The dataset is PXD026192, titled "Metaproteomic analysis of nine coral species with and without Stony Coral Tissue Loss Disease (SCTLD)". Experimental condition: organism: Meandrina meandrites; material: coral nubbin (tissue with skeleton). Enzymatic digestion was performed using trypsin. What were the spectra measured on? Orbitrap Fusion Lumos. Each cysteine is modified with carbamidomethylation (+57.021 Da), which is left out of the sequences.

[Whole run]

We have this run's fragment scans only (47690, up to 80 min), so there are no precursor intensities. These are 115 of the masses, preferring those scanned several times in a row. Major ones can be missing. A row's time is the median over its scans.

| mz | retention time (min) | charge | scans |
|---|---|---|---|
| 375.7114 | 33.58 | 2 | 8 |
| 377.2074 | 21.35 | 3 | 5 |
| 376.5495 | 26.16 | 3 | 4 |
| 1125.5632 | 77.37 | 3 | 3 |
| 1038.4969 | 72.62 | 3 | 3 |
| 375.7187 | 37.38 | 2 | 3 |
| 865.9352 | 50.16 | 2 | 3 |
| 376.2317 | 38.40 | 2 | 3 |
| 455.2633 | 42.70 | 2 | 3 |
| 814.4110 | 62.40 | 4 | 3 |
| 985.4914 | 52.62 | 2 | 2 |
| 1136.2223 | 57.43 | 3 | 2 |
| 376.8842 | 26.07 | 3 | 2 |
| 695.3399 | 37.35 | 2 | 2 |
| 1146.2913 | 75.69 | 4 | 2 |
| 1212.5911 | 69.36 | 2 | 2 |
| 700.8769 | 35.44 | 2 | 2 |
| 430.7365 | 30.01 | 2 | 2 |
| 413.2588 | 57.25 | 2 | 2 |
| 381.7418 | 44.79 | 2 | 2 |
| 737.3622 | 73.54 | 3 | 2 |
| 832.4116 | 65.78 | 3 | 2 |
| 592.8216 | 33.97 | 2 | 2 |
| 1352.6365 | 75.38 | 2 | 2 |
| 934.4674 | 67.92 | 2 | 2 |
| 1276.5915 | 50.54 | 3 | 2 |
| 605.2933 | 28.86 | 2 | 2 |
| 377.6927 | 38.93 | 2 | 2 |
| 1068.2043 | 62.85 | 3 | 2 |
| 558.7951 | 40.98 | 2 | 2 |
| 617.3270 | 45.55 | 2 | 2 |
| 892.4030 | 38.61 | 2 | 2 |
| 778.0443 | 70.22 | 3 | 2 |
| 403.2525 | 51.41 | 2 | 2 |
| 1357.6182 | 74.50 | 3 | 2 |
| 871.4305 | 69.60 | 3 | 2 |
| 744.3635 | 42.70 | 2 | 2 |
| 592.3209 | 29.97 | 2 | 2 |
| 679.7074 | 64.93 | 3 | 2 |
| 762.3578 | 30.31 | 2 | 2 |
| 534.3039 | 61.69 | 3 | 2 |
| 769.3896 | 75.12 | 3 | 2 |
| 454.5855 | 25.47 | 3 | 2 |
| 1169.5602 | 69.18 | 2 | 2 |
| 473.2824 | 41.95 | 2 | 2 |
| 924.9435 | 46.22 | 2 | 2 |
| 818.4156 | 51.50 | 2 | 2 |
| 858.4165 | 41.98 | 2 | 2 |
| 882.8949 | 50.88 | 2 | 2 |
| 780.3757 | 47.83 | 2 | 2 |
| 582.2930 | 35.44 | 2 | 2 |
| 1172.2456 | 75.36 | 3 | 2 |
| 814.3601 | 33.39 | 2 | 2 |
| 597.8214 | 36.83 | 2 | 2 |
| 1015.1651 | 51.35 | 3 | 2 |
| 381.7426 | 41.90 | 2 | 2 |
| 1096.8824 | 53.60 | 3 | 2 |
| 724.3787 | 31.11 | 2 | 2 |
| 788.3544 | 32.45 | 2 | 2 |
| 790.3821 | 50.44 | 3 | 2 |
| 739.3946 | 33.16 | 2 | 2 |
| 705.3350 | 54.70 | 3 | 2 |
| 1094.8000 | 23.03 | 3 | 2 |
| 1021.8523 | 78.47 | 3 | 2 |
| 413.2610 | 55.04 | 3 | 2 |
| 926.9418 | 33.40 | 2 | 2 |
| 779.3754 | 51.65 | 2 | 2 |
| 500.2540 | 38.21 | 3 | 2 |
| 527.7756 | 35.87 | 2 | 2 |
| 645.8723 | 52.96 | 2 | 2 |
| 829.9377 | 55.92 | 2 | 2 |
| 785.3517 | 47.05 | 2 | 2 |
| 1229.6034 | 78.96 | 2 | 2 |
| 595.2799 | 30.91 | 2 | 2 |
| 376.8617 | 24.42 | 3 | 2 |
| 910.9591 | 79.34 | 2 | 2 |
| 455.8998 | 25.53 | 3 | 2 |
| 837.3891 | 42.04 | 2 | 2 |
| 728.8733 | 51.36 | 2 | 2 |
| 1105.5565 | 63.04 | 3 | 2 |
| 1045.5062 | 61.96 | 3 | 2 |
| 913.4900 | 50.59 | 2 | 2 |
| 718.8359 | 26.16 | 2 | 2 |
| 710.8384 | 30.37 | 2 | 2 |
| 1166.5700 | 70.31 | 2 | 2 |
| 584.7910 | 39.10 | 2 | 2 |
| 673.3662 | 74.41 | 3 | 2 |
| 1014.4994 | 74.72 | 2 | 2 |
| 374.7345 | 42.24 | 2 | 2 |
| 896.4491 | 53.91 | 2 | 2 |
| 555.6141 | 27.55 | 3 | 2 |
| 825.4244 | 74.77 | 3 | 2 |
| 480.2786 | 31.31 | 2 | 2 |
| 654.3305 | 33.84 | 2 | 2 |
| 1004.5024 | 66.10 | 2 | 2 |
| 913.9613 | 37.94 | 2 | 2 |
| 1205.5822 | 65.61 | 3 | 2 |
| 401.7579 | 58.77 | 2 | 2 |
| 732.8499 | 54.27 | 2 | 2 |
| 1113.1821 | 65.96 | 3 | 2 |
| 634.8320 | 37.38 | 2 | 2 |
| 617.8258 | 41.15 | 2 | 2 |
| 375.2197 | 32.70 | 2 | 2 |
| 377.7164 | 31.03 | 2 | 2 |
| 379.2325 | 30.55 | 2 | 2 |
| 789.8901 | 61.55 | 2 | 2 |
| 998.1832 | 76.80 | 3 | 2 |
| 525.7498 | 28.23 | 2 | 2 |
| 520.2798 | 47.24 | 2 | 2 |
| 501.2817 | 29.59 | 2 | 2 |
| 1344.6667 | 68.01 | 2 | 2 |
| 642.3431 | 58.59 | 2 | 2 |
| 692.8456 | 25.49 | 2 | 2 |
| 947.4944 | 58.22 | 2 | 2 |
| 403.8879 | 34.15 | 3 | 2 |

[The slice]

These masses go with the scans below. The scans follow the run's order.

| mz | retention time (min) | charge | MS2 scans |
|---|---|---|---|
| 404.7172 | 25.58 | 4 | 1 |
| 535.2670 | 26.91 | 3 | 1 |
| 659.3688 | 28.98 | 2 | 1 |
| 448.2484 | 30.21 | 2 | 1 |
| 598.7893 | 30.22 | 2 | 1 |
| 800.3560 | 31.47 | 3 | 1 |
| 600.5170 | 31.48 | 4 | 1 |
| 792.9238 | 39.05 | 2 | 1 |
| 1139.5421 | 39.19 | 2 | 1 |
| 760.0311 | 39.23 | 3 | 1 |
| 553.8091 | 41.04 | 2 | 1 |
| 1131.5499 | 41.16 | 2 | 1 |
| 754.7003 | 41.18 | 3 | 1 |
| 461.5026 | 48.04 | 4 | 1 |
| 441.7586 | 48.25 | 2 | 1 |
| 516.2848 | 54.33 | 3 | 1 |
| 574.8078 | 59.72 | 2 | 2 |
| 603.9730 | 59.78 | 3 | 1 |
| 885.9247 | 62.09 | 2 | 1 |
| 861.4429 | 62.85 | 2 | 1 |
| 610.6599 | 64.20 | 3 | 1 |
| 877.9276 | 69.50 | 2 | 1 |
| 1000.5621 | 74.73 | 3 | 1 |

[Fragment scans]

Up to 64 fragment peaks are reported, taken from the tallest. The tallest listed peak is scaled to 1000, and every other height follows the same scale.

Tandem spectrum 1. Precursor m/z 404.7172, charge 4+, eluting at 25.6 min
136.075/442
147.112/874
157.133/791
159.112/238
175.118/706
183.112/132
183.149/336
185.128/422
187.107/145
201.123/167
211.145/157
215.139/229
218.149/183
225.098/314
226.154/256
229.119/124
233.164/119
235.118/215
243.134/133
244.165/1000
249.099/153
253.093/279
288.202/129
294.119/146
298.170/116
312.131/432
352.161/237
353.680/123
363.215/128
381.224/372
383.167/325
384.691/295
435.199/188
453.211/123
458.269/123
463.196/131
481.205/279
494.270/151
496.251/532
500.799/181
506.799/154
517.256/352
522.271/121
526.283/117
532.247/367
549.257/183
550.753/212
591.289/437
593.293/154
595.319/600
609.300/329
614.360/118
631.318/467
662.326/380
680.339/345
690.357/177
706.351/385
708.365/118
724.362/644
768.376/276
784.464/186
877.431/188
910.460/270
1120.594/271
Possible identities: {"LASSHPISVEVDHPK": "99%"}
What each peak is: 147.11 (y1), 244.17 (y2), 381.22 (y3), 595.32 (y5), 724.36 (y6), 910.46 (y8), 185.13 (b2), 496.25 (b5), 1120.59 (b11), 226.15 (y2-18), 363.22 (y3-18), 706.35 (y6-18), 353.68 (y6-18^2), 157.13 (a2), 294.12 (int. SSH-18), 312.13 (int. SSH), 352.16 (int. VDH), 383.17 (int. ASSH), 481.21 (int. EVDH), 526.28 (int. PISVE)

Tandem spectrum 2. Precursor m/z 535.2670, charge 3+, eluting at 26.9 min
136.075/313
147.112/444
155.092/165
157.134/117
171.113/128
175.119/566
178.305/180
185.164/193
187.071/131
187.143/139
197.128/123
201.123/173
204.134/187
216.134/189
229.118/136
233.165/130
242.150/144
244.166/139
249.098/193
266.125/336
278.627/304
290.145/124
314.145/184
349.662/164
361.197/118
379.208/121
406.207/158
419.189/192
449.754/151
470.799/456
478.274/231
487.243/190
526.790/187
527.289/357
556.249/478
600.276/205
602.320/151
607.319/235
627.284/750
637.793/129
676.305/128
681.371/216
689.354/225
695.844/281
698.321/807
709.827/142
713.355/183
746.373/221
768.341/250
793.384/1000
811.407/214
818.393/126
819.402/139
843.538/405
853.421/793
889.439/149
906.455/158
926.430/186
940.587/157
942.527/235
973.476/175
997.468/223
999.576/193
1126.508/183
Possible identities: {"HQLVEADIAAHEDR": "99%"}
What each peak is: 175.12 (y1), 290.15 (y2), 419.19 (y3), 556.25 (y4), 278.63 (y4^2), 627.28 (y5), 314.15 (y5^2), 698.32 (y6), 349.66 (y6^2), 811.41 (y7), 406.21 (y7^2), 926.43 (y8), 997.47 (y9), 1126.51 (y10), 266.13 (b2), 379.21 (b3), 478.27 (b4), 607.32 (b5), 793.38 (b7), 249.10 (b2-17), 361.20 (b3-18), 889.44 (b8-17), 187.07 (int. AD), 201.12 (int. VE-28), 229.12 (int. VE), 242.15 (int. QL)

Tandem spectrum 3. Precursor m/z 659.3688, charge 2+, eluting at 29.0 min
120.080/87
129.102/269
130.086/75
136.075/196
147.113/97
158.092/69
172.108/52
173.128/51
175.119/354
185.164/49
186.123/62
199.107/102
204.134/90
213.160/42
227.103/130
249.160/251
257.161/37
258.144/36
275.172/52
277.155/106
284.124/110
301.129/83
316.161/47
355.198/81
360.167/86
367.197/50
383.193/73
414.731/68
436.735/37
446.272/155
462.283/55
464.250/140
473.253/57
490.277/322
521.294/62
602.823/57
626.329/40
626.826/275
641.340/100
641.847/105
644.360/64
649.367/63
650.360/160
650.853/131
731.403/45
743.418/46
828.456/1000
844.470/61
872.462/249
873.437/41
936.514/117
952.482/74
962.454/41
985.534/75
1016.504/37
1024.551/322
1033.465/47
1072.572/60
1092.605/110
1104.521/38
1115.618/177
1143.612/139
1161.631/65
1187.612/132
Possible identities: {"IYGRPGVELSAR": "99%"}
What each peak is: 175.12 (y1), 446.27 (y4), 731.40 (y7), 828.46 (y8), 414.73 (y8^2), 521.29 (y10^2), 602.82 (y11^2), 277.16 (b2), 490.28 (b4), 743.42 (b7), 872.46 (b8), 436.74 (b8^2), 1072.57 (b10), 1143.61 (b11), 158.09 (y1-17), 1024.55 (y10-17), 1187.61 (y11-17), 316.16 (b3-18), 473.25 (b4-17), 249.16 (a2), 462.28 (a4), 844.47 (a8), 1115.62 (a11), 650.36 (parent-18^2), 650.85 (parent-17^2), 383.19 (int. PGVE), 136.08 (imm(Y))

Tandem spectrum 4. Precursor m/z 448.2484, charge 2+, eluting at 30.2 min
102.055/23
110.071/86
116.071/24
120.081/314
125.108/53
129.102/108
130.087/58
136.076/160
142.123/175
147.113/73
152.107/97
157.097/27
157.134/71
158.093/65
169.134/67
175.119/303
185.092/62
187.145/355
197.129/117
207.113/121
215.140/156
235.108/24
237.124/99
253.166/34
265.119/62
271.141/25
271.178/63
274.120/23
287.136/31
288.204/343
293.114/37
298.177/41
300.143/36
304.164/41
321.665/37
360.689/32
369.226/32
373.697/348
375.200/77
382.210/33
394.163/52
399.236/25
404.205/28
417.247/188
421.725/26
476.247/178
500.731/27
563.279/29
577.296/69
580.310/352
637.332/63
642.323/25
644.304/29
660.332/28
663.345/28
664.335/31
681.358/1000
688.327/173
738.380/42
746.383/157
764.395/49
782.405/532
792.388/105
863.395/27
Possible identities: {"LTTYELR": "98%"}
What each peak is: 175.12 (y1), 288.20 (y2), 417.25 (y3), 580.31 (y4), 681.36 (y5), 782.41 (y6), 215.14 (b2), 158.09 (y1-17), 271.18 (y2-17), 399.24 (y3-18), 563.28 (y4-17), 663.35 (y5-18), 664.34 (y5-17), 764.40 (y6-18), 197.13 (b2-18), 298.18 (b3-18), 187.15 (a2), 237.12 (int. TY-28), 265.12 (int. TY), 293.11 (int. YE), 394.16 (int. TYE), 102.06 (imm(E)), 136.08 (imm(Y))

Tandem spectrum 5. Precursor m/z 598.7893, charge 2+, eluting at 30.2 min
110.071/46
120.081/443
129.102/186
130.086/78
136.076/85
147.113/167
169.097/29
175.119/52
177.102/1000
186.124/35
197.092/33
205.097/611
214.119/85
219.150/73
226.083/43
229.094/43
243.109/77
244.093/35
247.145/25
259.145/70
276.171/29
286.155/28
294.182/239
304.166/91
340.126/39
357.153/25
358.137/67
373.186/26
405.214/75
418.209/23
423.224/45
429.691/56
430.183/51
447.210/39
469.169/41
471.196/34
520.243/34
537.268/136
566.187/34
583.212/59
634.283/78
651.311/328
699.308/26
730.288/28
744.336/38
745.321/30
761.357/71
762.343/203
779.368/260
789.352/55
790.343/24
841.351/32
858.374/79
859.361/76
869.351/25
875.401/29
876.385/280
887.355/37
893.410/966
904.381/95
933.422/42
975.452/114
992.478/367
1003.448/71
Possible identities: {"GFVNQNNEFK": "99%"}
What each peak is: 147.11 (y1), 294.18 (y2), 423.22 (y3), 537.27 (y4), 651.31 (y5), 779.37 (y6), 893.41 (y7), 447.21 (y7^2), 992.48 (y8), 205.10 (b2), 304.17 (b3), 418.21 (b4), 129.10 (y1-18), 130.09 (y1-17), 405.21 (y3-18), 520.24 (y4-17), 634.28 (y5-17), 761.36 (y6-18), 762.34 (y6-17), 875.40 (y7-18), 876.39 (y7-17), 975.45 (y8-17), 286.16 (b3-18), 177.10 (a2), 276.17 (a3), 186.12 (int. VN-28), 214.12 (int. VN), 219.15 (int. FV-28), 226.08 (int. NE-18), 229.09 (int. NN), 243.11 (int. NQ), 244.09 (int. NE), 247.15 (int. FV), 340.13 (int. NNE-18), 357.15 (int. NQN), 358.14 (int. NNE), 471.20 (int. NQNN), 120.08 (imm(F))

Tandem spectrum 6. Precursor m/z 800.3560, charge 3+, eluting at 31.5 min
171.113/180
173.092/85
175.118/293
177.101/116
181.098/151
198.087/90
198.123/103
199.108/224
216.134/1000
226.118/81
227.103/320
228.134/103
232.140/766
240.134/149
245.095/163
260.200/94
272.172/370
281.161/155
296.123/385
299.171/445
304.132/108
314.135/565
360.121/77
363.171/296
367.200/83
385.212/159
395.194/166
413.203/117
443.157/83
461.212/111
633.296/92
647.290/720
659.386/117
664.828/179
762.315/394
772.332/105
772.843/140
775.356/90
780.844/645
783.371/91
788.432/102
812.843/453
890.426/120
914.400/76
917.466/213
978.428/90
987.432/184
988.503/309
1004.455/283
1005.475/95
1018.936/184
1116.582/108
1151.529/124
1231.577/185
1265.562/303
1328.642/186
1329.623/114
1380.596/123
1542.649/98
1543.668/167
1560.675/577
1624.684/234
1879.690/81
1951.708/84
Possible identities: {"SKM[Oxidation]PESVPM[Oxidation]DNFNKDWNDGR": "99%"}
What each peak is: 175.12 (y1), 232.14 (y2), 461.21 (y4), 647.29 (y5), 762.32 (y6), 1004.46 (y8), 1151.53 (y9), 1265.56 (y10), 633.30 (y10^2), 1380.60 (y11), 1624.68 (y13), 812.84 (y13^2), 1018.94 (y17^2), 216.13 (b2), 363.17 (b3), 775.36 (b7), 987.43 (y8-17), 1560.68 (y13-64), 780.84 (y13-64^2), 198.12 (b2-18), 199.11 (b2-17), 299.17 (b3-64), 227.10 (int. PE), 245.10 (int. M[Oxidation]P), 296.12 (int. PES-18), 314.14 (int. PES), 360.12 (int. PM[Oxidation]D), 413.20 (int. PESV)

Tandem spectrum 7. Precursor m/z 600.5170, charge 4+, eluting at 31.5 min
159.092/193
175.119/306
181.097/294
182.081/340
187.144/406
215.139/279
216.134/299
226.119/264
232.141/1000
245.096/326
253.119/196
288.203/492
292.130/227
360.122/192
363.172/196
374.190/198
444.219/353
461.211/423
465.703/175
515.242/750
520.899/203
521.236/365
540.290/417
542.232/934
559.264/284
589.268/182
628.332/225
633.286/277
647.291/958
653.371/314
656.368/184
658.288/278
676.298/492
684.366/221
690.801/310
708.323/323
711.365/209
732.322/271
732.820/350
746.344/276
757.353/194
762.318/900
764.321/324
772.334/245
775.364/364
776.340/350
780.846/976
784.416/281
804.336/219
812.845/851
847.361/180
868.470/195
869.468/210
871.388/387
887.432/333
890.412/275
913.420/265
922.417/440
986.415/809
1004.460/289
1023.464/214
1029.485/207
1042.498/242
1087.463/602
The same neutral mass as scan 6, at another charge and at about the same time. Recurring here: that scan's y1, y2, y4, y5, y6, y8, y10^2 and y13^2.
Possible identities: {"SKM[Oxidation]PESVPM[Oxidation]DNFNKDWNDGR": "99%"}
What each peak is: 175.12 (y1), 232.14 (y2), 461.21 (y4), 647.29 (y5), 762.32 (y6), 890.41 (y7), 1004.46 (y8), 633.29 (y10^2), 690.80 (y11^2), 764.32 (y12^2), 812.85 (y13^2), 542.23 (y13^3), 216.13 (b2), 363.17 (b3), 589.27 (b5), 676.30 (b6), 775.36 (b7), 732.32 (y12-64^2), 780.85 (y13-64^2), 804.34 (y13-17^2), 658.29 (b6-18), 711.37 (b7-64), 757.35 (b7-18), 360.12 (int. PM[Oxidation]D), 159.09 (imm(W)), 732.82 (y12-64^2 iso1)

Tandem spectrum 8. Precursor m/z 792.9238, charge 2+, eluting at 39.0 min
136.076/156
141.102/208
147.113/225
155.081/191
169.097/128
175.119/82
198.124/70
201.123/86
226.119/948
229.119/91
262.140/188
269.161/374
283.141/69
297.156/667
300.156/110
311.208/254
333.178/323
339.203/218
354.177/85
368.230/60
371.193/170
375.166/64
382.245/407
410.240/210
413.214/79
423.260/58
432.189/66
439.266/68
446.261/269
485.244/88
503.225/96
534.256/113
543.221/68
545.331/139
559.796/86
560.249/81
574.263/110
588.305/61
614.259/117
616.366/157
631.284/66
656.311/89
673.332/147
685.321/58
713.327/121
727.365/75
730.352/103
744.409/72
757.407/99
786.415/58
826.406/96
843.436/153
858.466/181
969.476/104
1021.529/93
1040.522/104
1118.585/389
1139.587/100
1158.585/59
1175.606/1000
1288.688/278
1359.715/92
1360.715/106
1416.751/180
Possible identities: {"APGAIGPYNQAVIADK": "99%"}
What each peak is: 147.11 (y1), 262.14 (y2), 333.18 (y3), 446.26 (y4), 545.33 (y5), 616.37 (y6), 858.47 (y8), 1021.53 (y9), 1118.59 (y10), 559.80 (y10^2), 1175.61 (y11), 588.31 (y11^2), 1288.69 (y12), 1359.72 (y13), 1416.75 (y14), 757.41 (y15^2), 169.10 (b2), 226.12 (b3), 297.16 (b4), 410.24 (b5), 969.48 (b10), 1040.52 (b11), 1139.59 (b12), 1158.59 (y11-17), 141.10 (a2), 198.12 (a3), 269.16 (a4), 382.25 (a5), 155.08 (int. PG), 300.16 (int. IAD), 339.20 (int. PGAI), 375.17 (int. PYN), 413.21 (int. NQAV), 432.19 (int. GPYN), 503.23 (int. PYNQ), 574.26 (int. PYNQA), 673.33 (int. PYNQAV), 136.08 (imm(Y)), 1360.72 (y13 iso1)

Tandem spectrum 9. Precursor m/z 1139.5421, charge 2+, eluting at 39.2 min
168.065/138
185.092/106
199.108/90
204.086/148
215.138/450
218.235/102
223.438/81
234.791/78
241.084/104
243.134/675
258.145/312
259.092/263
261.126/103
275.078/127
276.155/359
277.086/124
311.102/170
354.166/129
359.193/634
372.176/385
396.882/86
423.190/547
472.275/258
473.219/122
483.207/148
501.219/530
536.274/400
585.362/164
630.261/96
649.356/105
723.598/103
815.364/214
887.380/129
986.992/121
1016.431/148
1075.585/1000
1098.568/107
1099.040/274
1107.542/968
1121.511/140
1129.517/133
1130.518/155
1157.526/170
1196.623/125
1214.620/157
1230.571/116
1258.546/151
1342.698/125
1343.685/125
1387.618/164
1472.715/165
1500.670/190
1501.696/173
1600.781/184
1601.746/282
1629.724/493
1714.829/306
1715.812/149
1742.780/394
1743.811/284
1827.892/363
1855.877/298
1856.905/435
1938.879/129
Possible identities: {"LEEELEEERTQNELLM[Oxidation]EK": "99%"}
What each peak is: 276.16 (y2), 423.19 (y3), 536.27 (y4), 649.36 (y5), 243.13 (b2), 372.18 (b3), 501.22 (b4), 1157.53 (b9), 1500.67 (b12), 1629.72 (b13), 815.36 (b13^2), 1742.78 (b14), 1855.88 (b15), 258.15 (y2-18), 359.19 (y3-64), 472.28 (y4-64), 585.36 (y5-64), 1342.70 (y11-64), 1600.78 (y13-64), 354.17 (b3-18), 483.21 (b4-18), 215.14 (a2), 473.22 (a4), 1827.89 (a15), 1107.54 (parent-64^2), 1130.52 (parent-18^2)

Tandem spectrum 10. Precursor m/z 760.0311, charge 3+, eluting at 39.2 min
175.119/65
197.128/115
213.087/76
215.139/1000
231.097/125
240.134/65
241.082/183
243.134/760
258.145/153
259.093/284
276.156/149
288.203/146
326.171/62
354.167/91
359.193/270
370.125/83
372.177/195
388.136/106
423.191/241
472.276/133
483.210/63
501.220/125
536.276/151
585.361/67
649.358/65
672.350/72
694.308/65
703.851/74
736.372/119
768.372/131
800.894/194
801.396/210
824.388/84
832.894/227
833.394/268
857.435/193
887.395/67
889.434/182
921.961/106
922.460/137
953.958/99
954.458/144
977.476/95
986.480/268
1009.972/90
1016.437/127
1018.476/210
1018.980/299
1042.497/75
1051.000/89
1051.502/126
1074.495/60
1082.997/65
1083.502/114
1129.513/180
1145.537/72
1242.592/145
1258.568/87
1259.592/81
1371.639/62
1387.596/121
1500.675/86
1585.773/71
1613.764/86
The same neutral mass as scan 9, at another charge and at about the same time. The peaks in common include that scan's b2, b3, b4, b12, y2, y3, y4 and y5.
Possible identities: {"LEEELEEERTQNELLM[Oxidation]EK": "99%"}
What each peak is: 276.16 (y2), 423.19 (y3), 536.28 (y4), 649.36 (y5), 703.85 (y11^2), 768.37 (y12^2), 832.89 (y13^2), 889.43 (y14^2), 953.96 (y15^2), 1018.48 (y16^2), 1083.00 (y17^2), 243.13 (b2), 372.18 (b3), 501.22 (b4), 1258.57 (b10), 1500.68 (b12), 258.15 (y2-18), 359.19 (y3-64), 472.28 (y4-64), 585.36 (y5-64), 736.37 (y12-64^2), 800.89 (y13-64^2), 824.39 (y13-17^2), 857.44 (y14-64^2), 921.96 (y15-64^2), 986.48 (y16-64^2), 1009.97 (y16-17^2), 1051.00 (y17-64^2), 1074.50 (y17-17^2), 354.17 (b3-18), 483.21 (b4-18), 215.14 (a2), 231.10 (int. EE-28), 241.08 (int. EE-18), 259.09 (int. EE), 370.13 (int. EEE-18), 388.14 (int. EEE), 801.40 (y13-64^2 iso1), 833.39 (y13^2 iso1), 922.46 (y15-64^2 iso1), 954.46 (y15^2 iso1), 1018.98 (y16^2 iso1), 1051.50 (y17-64^2 iso1), 1083.50 (y17^2 iso1)

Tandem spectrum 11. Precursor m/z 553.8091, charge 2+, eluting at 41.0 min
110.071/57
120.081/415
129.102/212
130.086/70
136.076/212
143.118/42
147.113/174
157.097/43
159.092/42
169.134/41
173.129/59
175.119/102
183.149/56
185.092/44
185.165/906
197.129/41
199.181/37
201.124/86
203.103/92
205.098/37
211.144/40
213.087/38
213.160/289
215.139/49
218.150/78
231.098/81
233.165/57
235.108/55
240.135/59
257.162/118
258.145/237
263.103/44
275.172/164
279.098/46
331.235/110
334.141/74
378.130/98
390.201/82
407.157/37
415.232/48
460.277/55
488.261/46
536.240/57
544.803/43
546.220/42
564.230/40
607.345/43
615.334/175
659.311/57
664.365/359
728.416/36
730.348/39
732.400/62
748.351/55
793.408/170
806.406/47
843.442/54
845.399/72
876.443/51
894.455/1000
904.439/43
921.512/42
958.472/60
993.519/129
Possible identities: {"LVTEGFELAK": "99%"}
What each peak is: 147.11 (y1), 218.15 (y2), 331.24 (y3), 460.28 (y4), 607.35 (y5), 664.37 (y6), 793.41 (y7), 894.46 (y8), 993.52 (y9), 213.16 (b2), 129.10 (y1-18), 130.09 (y1-17), 201.12 (y2-17), 876.44 (y8-18), 488.26 (y9-18^2), 185.17 (a2), 544.80 (parent-18^2), 203.10 (int. TE-28), 205.10 (int. GF), 213.09 (int. TE-18), 231.10 (int. TE), 334.14 (int. EGF), 390.20 (int. FEL), 120.08 (imm(F))

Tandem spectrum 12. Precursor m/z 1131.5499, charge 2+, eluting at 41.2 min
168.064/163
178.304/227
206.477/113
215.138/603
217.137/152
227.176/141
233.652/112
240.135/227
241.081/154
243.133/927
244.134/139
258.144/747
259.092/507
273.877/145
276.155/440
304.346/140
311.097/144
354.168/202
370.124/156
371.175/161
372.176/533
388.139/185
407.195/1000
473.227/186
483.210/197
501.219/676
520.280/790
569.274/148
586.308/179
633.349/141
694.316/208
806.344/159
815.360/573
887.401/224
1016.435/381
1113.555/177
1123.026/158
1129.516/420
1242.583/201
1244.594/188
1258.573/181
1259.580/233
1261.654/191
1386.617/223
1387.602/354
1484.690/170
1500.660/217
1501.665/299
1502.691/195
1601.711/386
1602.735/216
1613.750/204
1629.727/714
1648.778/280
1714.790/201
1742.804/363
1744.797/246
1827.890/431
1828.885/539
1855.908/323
Against scan 9, the neutral mass is about 15.98 Da lighter. Shared peaks include scan 9's b2, b3, b4, b13, b13^2, b14, b15 and y2. Moved by the same mass: that scan's y3 to 407.20, y4 to 520.28.
Possible identities: {"LEEELEEERTQNELLMEK": "99%"}
What each peak is: 276.16 (y2), 407.20 (y3), 520.28 (y4), 1261.65 (y10), 1648.78 (y13), 243.13 (b2), 372.18 (b3), 501.22 (b4), 1258.57 (b10), 1629.73 (b13), 815.36 (b13^2), 1742.80 (b14), 1855.91 (b15), 258.14 (y2-18), 354.17 (b3-18), 483.21 (b4-18), 215.14 (a2), 473.23 (a4), 1827.89 (a15), 1123.03 (parent-17^2), 227.18 (int. LL), 241.08 (int. EE-18), 259.09 (int. EE), 1259.58 (b10 iso1), 1828.89 (a15 iso1)

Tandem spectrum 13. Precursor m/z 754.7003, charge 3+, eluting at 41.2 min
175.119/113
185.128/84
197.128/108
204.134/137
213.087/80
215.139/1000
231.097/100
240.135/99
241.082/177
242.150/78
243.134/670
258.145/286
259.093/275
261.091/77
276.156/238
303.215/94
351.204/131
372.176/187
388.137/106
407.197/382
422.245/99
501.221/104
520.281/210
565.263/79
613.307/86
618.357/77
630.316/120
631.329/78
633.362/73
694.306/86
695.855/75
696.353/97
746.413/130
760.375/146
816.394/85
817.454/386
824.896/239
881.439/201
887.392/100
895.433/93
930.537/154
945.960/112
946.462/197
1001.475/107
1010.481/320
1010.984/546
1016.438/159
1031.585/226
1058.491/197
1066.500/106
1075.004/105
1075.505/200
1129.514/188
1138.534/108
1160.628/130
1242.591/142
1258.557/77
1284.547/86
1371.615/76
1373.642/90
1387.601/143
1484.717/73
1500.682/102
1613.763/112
Same neutral mass as scan 12, in a different charge state and at about the same time. Recurring here: scan 12's b2, b3, b4, y2, y3 and y4.
Possible identities: {"LEEELEEERTQNELLMEK": "99%"}
What each peak is: 276.16 (y2), 407.20 (y3), 520.28 (y4), 633.36 (y5), 631.33 (y10^2), 695.86 (y11^2), 760.38 (y12^2), 824.90 (y13^2), 881.44 (y14^2), 945.96 (y15^2), 1010.48 (y16^2), 1075.00 (y17^2), 243.13 (b2), 372.18 (b3), 501.22 (b4), 1500.68 (b12), 1058.49 (b17^2), 258.15 (y2-18), 1001.48 (y16-18^2), 215.14 (a2), 231.10 (int. EE-28), 241.08 (int. EE-18), 259.09 (int. EE), 261.09 (int. ME), 388.14 (int. EEE), 696.35 (y11^2 iso1), 946.46 (y15^2 iso1), 1010.98 (y16^2 iso1), 1075.51 (y17^2 iso1)

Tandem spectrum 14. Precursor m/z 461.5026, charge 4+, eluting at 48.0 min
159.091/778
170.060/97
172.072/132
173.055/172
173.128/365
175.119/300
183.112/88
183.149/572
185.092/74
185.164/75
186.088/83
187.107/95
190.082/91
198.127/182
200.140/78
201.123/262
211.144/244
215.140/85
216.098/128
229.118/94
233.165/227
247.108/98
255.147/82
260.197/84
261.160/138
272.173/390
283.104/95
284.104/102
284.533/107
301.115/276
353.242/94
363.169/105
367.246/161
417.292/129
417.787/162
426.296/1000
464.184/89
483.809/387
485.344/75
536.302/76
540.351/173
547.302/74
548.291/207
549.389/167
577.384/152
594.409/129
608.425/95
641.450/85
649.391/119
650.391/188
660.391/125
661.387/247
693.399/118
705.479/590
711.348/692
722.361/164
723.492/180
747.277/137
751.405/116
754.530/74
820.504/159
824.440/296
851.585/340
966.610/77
Possible identities: {"DGQYNWLDPLRPIKK": "99%"}
What each peak is: 485.34 (y4), 641.45 (y5), 754.53 (y6), 851.59 (y7), 426.30 (y7^2), 284.53 (y7^3), 966.61 (y8), 483.81 (y8^2), 540.35 (y9^2), 173.06 (b2), 301.12 (b3), 417.79 (y7-17^2), 283.10 (b3-18), 747.28 (b6-17), 367.25 (int. PLR), 577.38 (int. PLRPI), 705.48 (int. PLRPIK), 159.09 (imm(W))

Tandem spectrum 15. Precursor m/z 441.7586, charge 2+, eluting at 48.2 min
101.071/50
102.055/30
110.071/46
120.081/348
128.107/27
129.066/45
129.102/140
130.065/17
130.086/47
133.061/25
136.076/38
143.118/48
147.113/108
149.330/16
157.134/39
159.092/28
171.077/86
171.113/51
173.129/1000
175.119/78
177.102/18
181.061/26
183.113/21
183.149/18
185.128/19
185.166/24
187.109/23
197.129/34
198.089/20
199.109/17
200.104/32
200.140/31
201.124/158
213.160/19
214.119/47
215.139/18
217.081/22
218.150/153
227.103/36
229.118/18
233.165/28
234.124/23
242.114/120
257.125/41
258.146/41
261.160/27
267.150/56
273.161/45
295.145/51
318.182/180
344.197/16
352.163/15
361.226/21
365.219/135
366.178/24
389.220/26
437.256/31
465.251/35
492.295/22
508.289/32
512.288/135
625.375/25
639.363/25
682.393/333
Possible identities: {"SLGIFFAK": "99%"}
What each peak is: 147.11 (y1), 218.15 (y2), 365.22 (y3), 512.29 (y4), 625.38 (y5), 682.39 (y6), 201.12 (b2), 258.15 (b3), 129.10 (y1-18), 130.09 (y1-17), 200.14 (y2-18), 183.11 (b2-18), 173.13 (a2), 143.12 (int. LG-28), 171.11 (int. LG), 233.17 (int. IF-28), 261.16 (int. IF), 267.15 (int. FF-28), 295.15 (int. FF), 318.18 (int. GIF), 465.25 (int. GIFF), 120.08 (imm(F))

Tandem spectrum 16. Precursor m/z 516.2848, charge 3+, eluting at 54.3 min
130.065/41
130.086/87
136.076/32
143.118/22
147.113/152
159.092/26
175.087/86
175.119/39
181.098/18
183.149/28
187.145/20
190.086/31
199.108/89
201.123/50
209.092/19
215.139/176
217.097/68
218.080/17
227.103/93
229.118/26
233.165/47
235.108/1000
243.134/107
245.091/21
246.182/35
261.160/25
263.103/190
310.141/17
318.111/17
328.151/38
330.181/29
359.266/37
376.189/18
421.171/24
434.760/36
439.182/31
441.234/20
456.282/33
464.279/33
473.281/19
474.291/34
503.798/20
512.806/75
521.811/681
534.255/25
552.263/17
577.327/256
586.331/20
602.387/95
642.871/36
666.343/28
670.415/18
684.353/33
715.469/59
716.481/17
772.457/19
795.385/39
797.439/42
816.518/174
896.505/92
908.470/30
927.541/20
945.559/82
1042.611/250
Possible identities: unassigned

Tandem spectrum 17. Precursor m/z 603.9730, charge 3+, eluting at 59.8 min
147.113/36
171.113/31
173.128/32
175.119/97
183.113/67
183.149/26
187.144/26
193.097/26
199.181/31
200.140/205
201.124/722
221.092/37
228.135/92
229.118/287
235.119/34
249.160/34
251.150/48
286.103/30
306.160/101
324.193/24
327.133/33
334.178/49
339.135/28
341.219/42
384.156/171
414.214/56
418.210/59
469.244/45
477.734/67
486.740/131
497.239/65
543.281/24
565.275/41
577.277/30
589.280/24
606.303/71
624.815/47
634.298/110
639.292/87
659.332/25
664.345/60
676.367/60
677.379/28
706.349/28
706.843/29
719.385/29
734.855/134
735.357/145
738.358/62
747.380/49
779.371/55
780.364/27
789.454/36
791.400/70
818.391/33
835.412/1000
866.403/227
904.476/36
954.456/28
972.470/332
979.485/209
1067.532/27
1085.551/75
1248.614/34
Possible identities: {"DLIGYYIHPVGFEMR": "99%"}
What each peak is: 175.12 (y1), 306.16 (y2), 639.29 (y5), 738.36 (y6), 835.41 (y7), 418.21 (y7^2), 972.47 (y8), 486.74 (y8^2), 1085.55 (y9), 543.28 (y9^2), 1248.61 (y10), 624.82 (y10^2), 706.35 (y11^2), 734.86 (y12^2), 791.40 (y13^2), 229.12 (b2), 818.39 (b14^2), 954.46 (y8-18), 477.73 (y8-18^2), 324.19 (b3-18), 201.12 (a2), 171.11 (int. IG), 193.10 (int. GY-28), 221.09 (int. GY), 235.12 (int. HP), 251.15 (int. IH), 327.13 (int. YY), 334.18 (int. IGY), 384.16 (int. GYY), 414.21 (int. YIH), 497.24 (int. IGYY), 577.28 (int. YYIH), 735.36 (y12^2 iso1)

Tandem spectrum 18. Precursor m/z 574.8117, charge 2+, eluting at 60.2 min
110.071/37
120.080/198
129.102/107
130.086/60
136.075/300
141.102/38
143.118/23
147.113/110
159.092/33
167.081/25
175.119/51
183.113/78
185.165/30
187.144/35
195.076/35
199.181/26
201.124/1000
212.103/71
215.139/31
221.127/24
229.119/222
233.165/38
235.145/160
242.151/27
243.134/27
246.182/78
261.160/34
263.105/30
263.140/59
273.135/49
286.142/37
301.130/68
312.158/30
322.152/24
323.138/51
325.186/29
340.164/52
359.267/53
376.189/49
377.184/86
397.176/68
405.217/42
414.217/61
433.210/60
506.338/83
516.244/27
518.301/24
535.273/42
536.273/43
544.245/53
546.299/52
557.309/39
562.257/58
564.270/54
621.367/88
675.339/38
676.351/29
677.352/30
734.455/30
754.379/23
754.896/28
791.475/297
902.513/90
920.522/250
Possible identities: {"DLEGLDFIVK": "99%"}
What each peak is: 147.11 (y1), 246.18 (y2), 359.27 (y3), 506.34 (y4), 621.37 (y5), 734.46 (y6), 791.48 (y7), 920.52 (y8), 229.12 (b2), 129.10 (y1-18), 130.09 (y1-17), 902.51 (y8-18), 397.18 (b4-18), 201.12 (a2), 215.14 (int. LE-28), 233.17 (int. FI-28), 243.13 (int. LE), 261.16 (int. FI), 263.11 (int. DF), 286.14 (int. GLD), 376.19 (int. LDF), 433.21 (int. GLDF), 120.08 (imm(F))

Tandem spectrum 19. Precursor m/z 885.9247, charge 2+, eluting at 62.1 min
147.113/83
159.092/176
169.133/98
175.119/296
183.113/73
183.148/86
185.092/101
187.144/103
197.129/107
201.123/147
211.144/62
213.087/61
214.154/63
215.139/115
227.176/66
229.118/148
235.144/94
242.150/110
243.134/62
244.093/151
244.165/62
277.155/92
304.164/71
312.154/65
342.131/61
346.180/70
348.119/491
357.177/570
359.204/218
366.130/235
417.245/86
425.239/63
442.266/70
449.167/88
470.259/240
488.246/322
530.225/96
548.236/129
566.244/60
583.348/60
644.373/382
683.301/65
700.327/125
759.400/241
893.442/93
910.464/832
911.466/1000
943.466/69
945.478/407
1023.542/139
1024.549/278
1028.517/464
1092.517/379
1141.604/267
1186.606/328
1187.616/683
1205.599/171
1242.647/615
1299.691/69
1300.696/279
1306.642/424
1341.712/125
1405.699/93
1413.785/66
Possible identities: {"DSYVTIM[Oxidation]WDNIIER": "99%"}
What each peak is: 175.12 (y1), 304.16 (y2), 417.25 (y3), 644.37 (y5), 759.40 (y6), 945.48 (y7), 1092.52 (y8), 1205.60 (y9), 1306.64 (y10), 366.13 (b3), 566.24 (b5), 1028.52 (y8-64), 1141.60 (y9-64), 1242.65 (y10-64), 1341.71 (y11-64), 348.12 (b3-18), 548.24 (b5-18), 470.26 (int. NIIE), 159.09 (imm(W))

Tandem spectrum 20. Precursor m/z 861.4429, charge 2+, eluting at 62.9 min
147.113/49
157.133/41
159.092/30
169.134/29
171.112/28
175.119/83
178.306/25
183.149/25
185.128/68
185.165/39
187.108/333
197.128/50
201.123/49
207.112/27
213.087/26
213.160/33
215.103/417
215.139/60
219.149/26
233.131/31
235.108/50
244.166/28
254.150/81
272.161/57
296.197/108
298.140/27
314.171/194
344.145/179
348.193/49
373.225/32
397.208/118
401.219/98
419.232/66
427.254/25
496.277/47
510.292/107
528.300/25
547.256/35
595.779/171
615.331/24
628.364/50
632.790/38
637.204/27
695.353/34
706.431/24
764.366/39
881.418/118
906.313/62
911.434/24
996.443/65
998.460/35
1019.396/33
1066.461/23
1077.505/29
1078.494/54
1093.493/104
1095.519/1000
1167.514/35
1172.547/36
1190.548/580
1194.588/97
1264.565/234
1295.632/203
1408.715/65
Possible identities: {"DVVITVPSFFNQAER": "90%"}
What each peak is: 175.12 (y1), 764.37 (y6), 911.43 (y7), 998.46 (y8), 1095.52 (y9), 1194.59 (y10), 1295.63 (y11), 1408.72 (y12), 215.10 (b2), 314.17 (b3), 427.25 (b4), 528.30 (b5), 1077.51 (y9-18), 1078.49 (y9-17), 510.29 (b5-18), 187.11 (a2), 169.13 (int. VP-28), 185.17 (int. VI-28), 197.13 (int. VP), 201.12 (int. TV), 207.11 (int. SF-28), 213.16 (int. VI), 215.14 (int. IT), 235.11 (int. SF)
Apparently also in the isolation window: AISFIPPDGEFELMR/2 at m/z 861.43, with 185.13 (b2), 272.16 (b3), 695.35 (y5), 881.42 (y7), 996.44 (y8), 1093.49 (y9), 1190.55 (y10)

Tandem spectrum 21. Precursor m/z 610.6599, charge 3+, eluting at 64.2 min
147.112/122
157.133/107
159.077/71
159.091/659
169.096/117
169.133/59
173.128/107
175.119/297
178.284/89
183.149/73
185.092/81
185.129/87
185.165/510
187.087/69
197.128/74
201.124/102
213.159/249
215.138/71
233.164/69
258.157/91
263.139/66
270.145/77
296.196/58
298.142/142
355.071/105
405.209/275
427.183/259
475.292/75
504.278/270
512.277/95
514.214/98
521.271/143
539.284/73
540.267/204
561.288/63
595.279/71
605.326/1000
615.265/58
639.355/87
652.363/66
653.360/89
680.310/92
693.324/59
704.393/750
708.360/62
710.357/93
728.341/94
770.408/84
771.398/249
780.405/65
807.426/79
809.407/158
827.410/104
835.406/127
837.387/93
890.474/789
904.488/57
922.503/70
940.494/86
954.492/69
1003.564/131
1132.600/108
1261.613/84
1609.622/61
Possible identities: unidentified

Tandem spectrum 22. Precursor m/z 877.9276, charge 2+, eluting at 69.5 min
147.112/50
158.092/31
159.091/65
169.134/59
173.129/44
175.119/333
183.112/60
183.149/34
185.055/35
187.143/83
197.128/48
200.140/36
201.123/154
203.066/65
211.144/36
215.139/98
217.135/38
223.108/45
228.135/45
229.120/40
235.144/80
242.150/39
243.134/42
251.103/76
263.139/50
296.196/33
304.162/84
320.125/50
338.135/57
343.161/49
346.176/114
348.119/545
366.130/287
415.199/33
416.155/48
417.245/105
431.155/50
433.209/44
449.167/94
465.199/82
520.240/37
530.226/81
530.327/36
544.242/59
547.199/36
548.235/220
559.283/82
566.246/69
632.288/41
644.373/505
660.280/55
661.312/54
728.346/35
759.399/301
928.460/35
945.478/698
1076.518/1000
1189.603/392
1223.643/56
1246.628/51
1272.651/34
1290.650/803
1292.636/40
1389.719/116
Against scan 19, this peptide measures about 15.99 Da lighter. Recurring here: scan 19's b3, b5, y1, y2, y3, y5, y6 and y7. Shifted by that mass: that scan's y8 to 1076.52, y9 to 1189.60, y10 to 1290.65.
Possible identities: {"DSYVTIMWDNIIER": "99%"}
What each peak is: 175.12 (y1), 304.16 (y2), 417.25 (y3), 530.33 (y4), 644.37 (y5), 759.40 (y6), 945.48 (y7), 1076.52 (y8), 1189.60 (y9), 1290.65 (y10), 1389.72 (y11), 203.07 (b2), 366.13 (b3), 465.20 (b4), 566.25 (b5), 158.09 (y1-17), 928.46 (y7-17), 1272.65 (y10-18), 185.06 (b2-18), 348.12 (b3-18), 548.24 (b5-18), 338.14 (a3), 173.13 (int. VT-28), 183.11 (int. VT-18), 187.14 (int. TI-28), 197.13 (int. TI-18), 200.14 (int. NI-28), 201.12 (int. VT), 215.14 (int. TI), 223.11 (int. SY-28), 228.14 (int. NI), 235.14 (int. YV-28), 243.13 (int. IE), 251.10 (int. SY), 263.14 (int. YV), 343.16 (int. DNI), 416.16 (int. WDN), 547.20 (int. MWDN), 159.09 (imm(W))

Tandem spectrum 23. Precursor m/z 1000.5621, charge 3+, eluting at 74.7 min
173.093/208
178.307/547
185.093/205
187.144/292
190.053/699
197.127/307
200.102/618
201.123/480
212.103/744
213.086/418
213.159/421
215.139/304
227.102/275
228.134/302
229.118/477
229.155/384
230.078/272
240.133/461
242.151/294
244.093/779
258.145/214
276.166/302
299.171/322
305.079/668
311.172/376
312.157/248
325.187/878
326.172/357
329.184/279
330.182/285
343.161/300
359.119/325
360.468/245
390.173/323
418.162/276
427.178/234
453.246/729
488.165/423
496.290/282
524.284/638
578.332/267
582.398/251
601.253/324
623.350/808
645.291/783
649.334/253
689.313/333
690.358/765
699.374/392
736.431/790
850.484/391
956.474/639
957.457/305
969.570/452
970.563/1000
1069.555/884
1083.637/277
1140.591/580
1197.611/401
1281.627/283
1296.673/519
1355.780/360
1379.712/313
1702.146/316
Possible identities: {"NDEELNKLLAGVTIAQGGVLPNIQAVLLP": "90%"}
What each peak is: 229.16 (y2), 230.08 (b2), 359.12 (b3), 488.17 (b4), 601.25 (b5), 956.47 (b8), 1069.56 (b9), 1140.59 (b10), 1197.61 (b11), 1296.67 (b12), 699.37 (b13^2), 1379.71 (b13-18), 690.36 (b13-18^2), 228.13 (int. AGV), 240.13 (int. GVT-18), 242.15 (int. LAG), 258.15 (int. GVT), 299.17 (int. QAV), 325.19 (int. LPN), 329.18 (int. AGVT), 453.25 (int. PNIQ), 524.28 (int. PNIQA), 623.35 (int. PNIQAV)

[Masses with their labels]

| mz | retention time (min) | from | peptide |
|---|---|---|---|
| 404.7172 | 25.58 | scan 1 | LASSHPISVEVDHPK |
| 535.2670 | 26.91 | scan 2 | HQLVEADIAAHEDR |
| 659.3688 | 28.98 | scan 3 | IYGRPGVELSAR |
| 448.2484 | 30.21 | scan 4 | LTTYELR |
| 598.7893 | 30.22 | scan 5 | GFVNQNNEFK |
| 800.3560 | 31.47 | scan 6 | SKM[Oxidation]PESVPM[Oxidation]DNFNKDWNDGR |
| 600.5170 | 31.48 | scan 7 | SKM[Oxidation]PESVPM[Oxidation]DNFNKDWNDGR |
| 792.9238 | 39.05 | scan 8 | APGAIGPYNQAVIADK |
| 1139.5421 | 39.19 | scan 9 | LEEELEEERTQNELLM[Oxidation]EK |
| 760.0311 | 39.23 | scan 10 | LEEELEEERTQNELLM[Oxidation]EK |
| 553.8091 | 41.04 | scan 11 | LVTEGFELAK |
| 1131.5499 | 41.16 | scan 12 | LEEELEEERTQNELLMEK |
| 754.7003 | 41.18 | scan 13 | LEEELEEERTQNELLMEK |
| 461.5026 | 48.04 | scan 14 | DGQYNWLDPLRPIKK |
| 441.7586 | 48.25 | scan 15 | SLGIFFAK |
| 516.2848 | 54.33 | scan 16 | unknown |
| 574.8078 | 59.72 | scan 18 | DLEGLDFIVK |
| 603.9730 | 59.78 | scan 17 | DLIGYYIHPVGFEMR |
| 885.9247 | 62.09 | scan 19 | DSYVTIM[Oxidation]WDNIIER |
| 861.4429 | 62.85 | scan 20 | DVVITVPSFFNQAER |
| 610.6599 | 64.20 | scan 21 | unknown |
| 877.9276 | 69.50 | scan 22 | DSYVTIMWDNIIER |
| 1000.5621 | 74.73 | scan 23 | NDEELNKLLAGVTIAQGGVLPNIQAVLLP |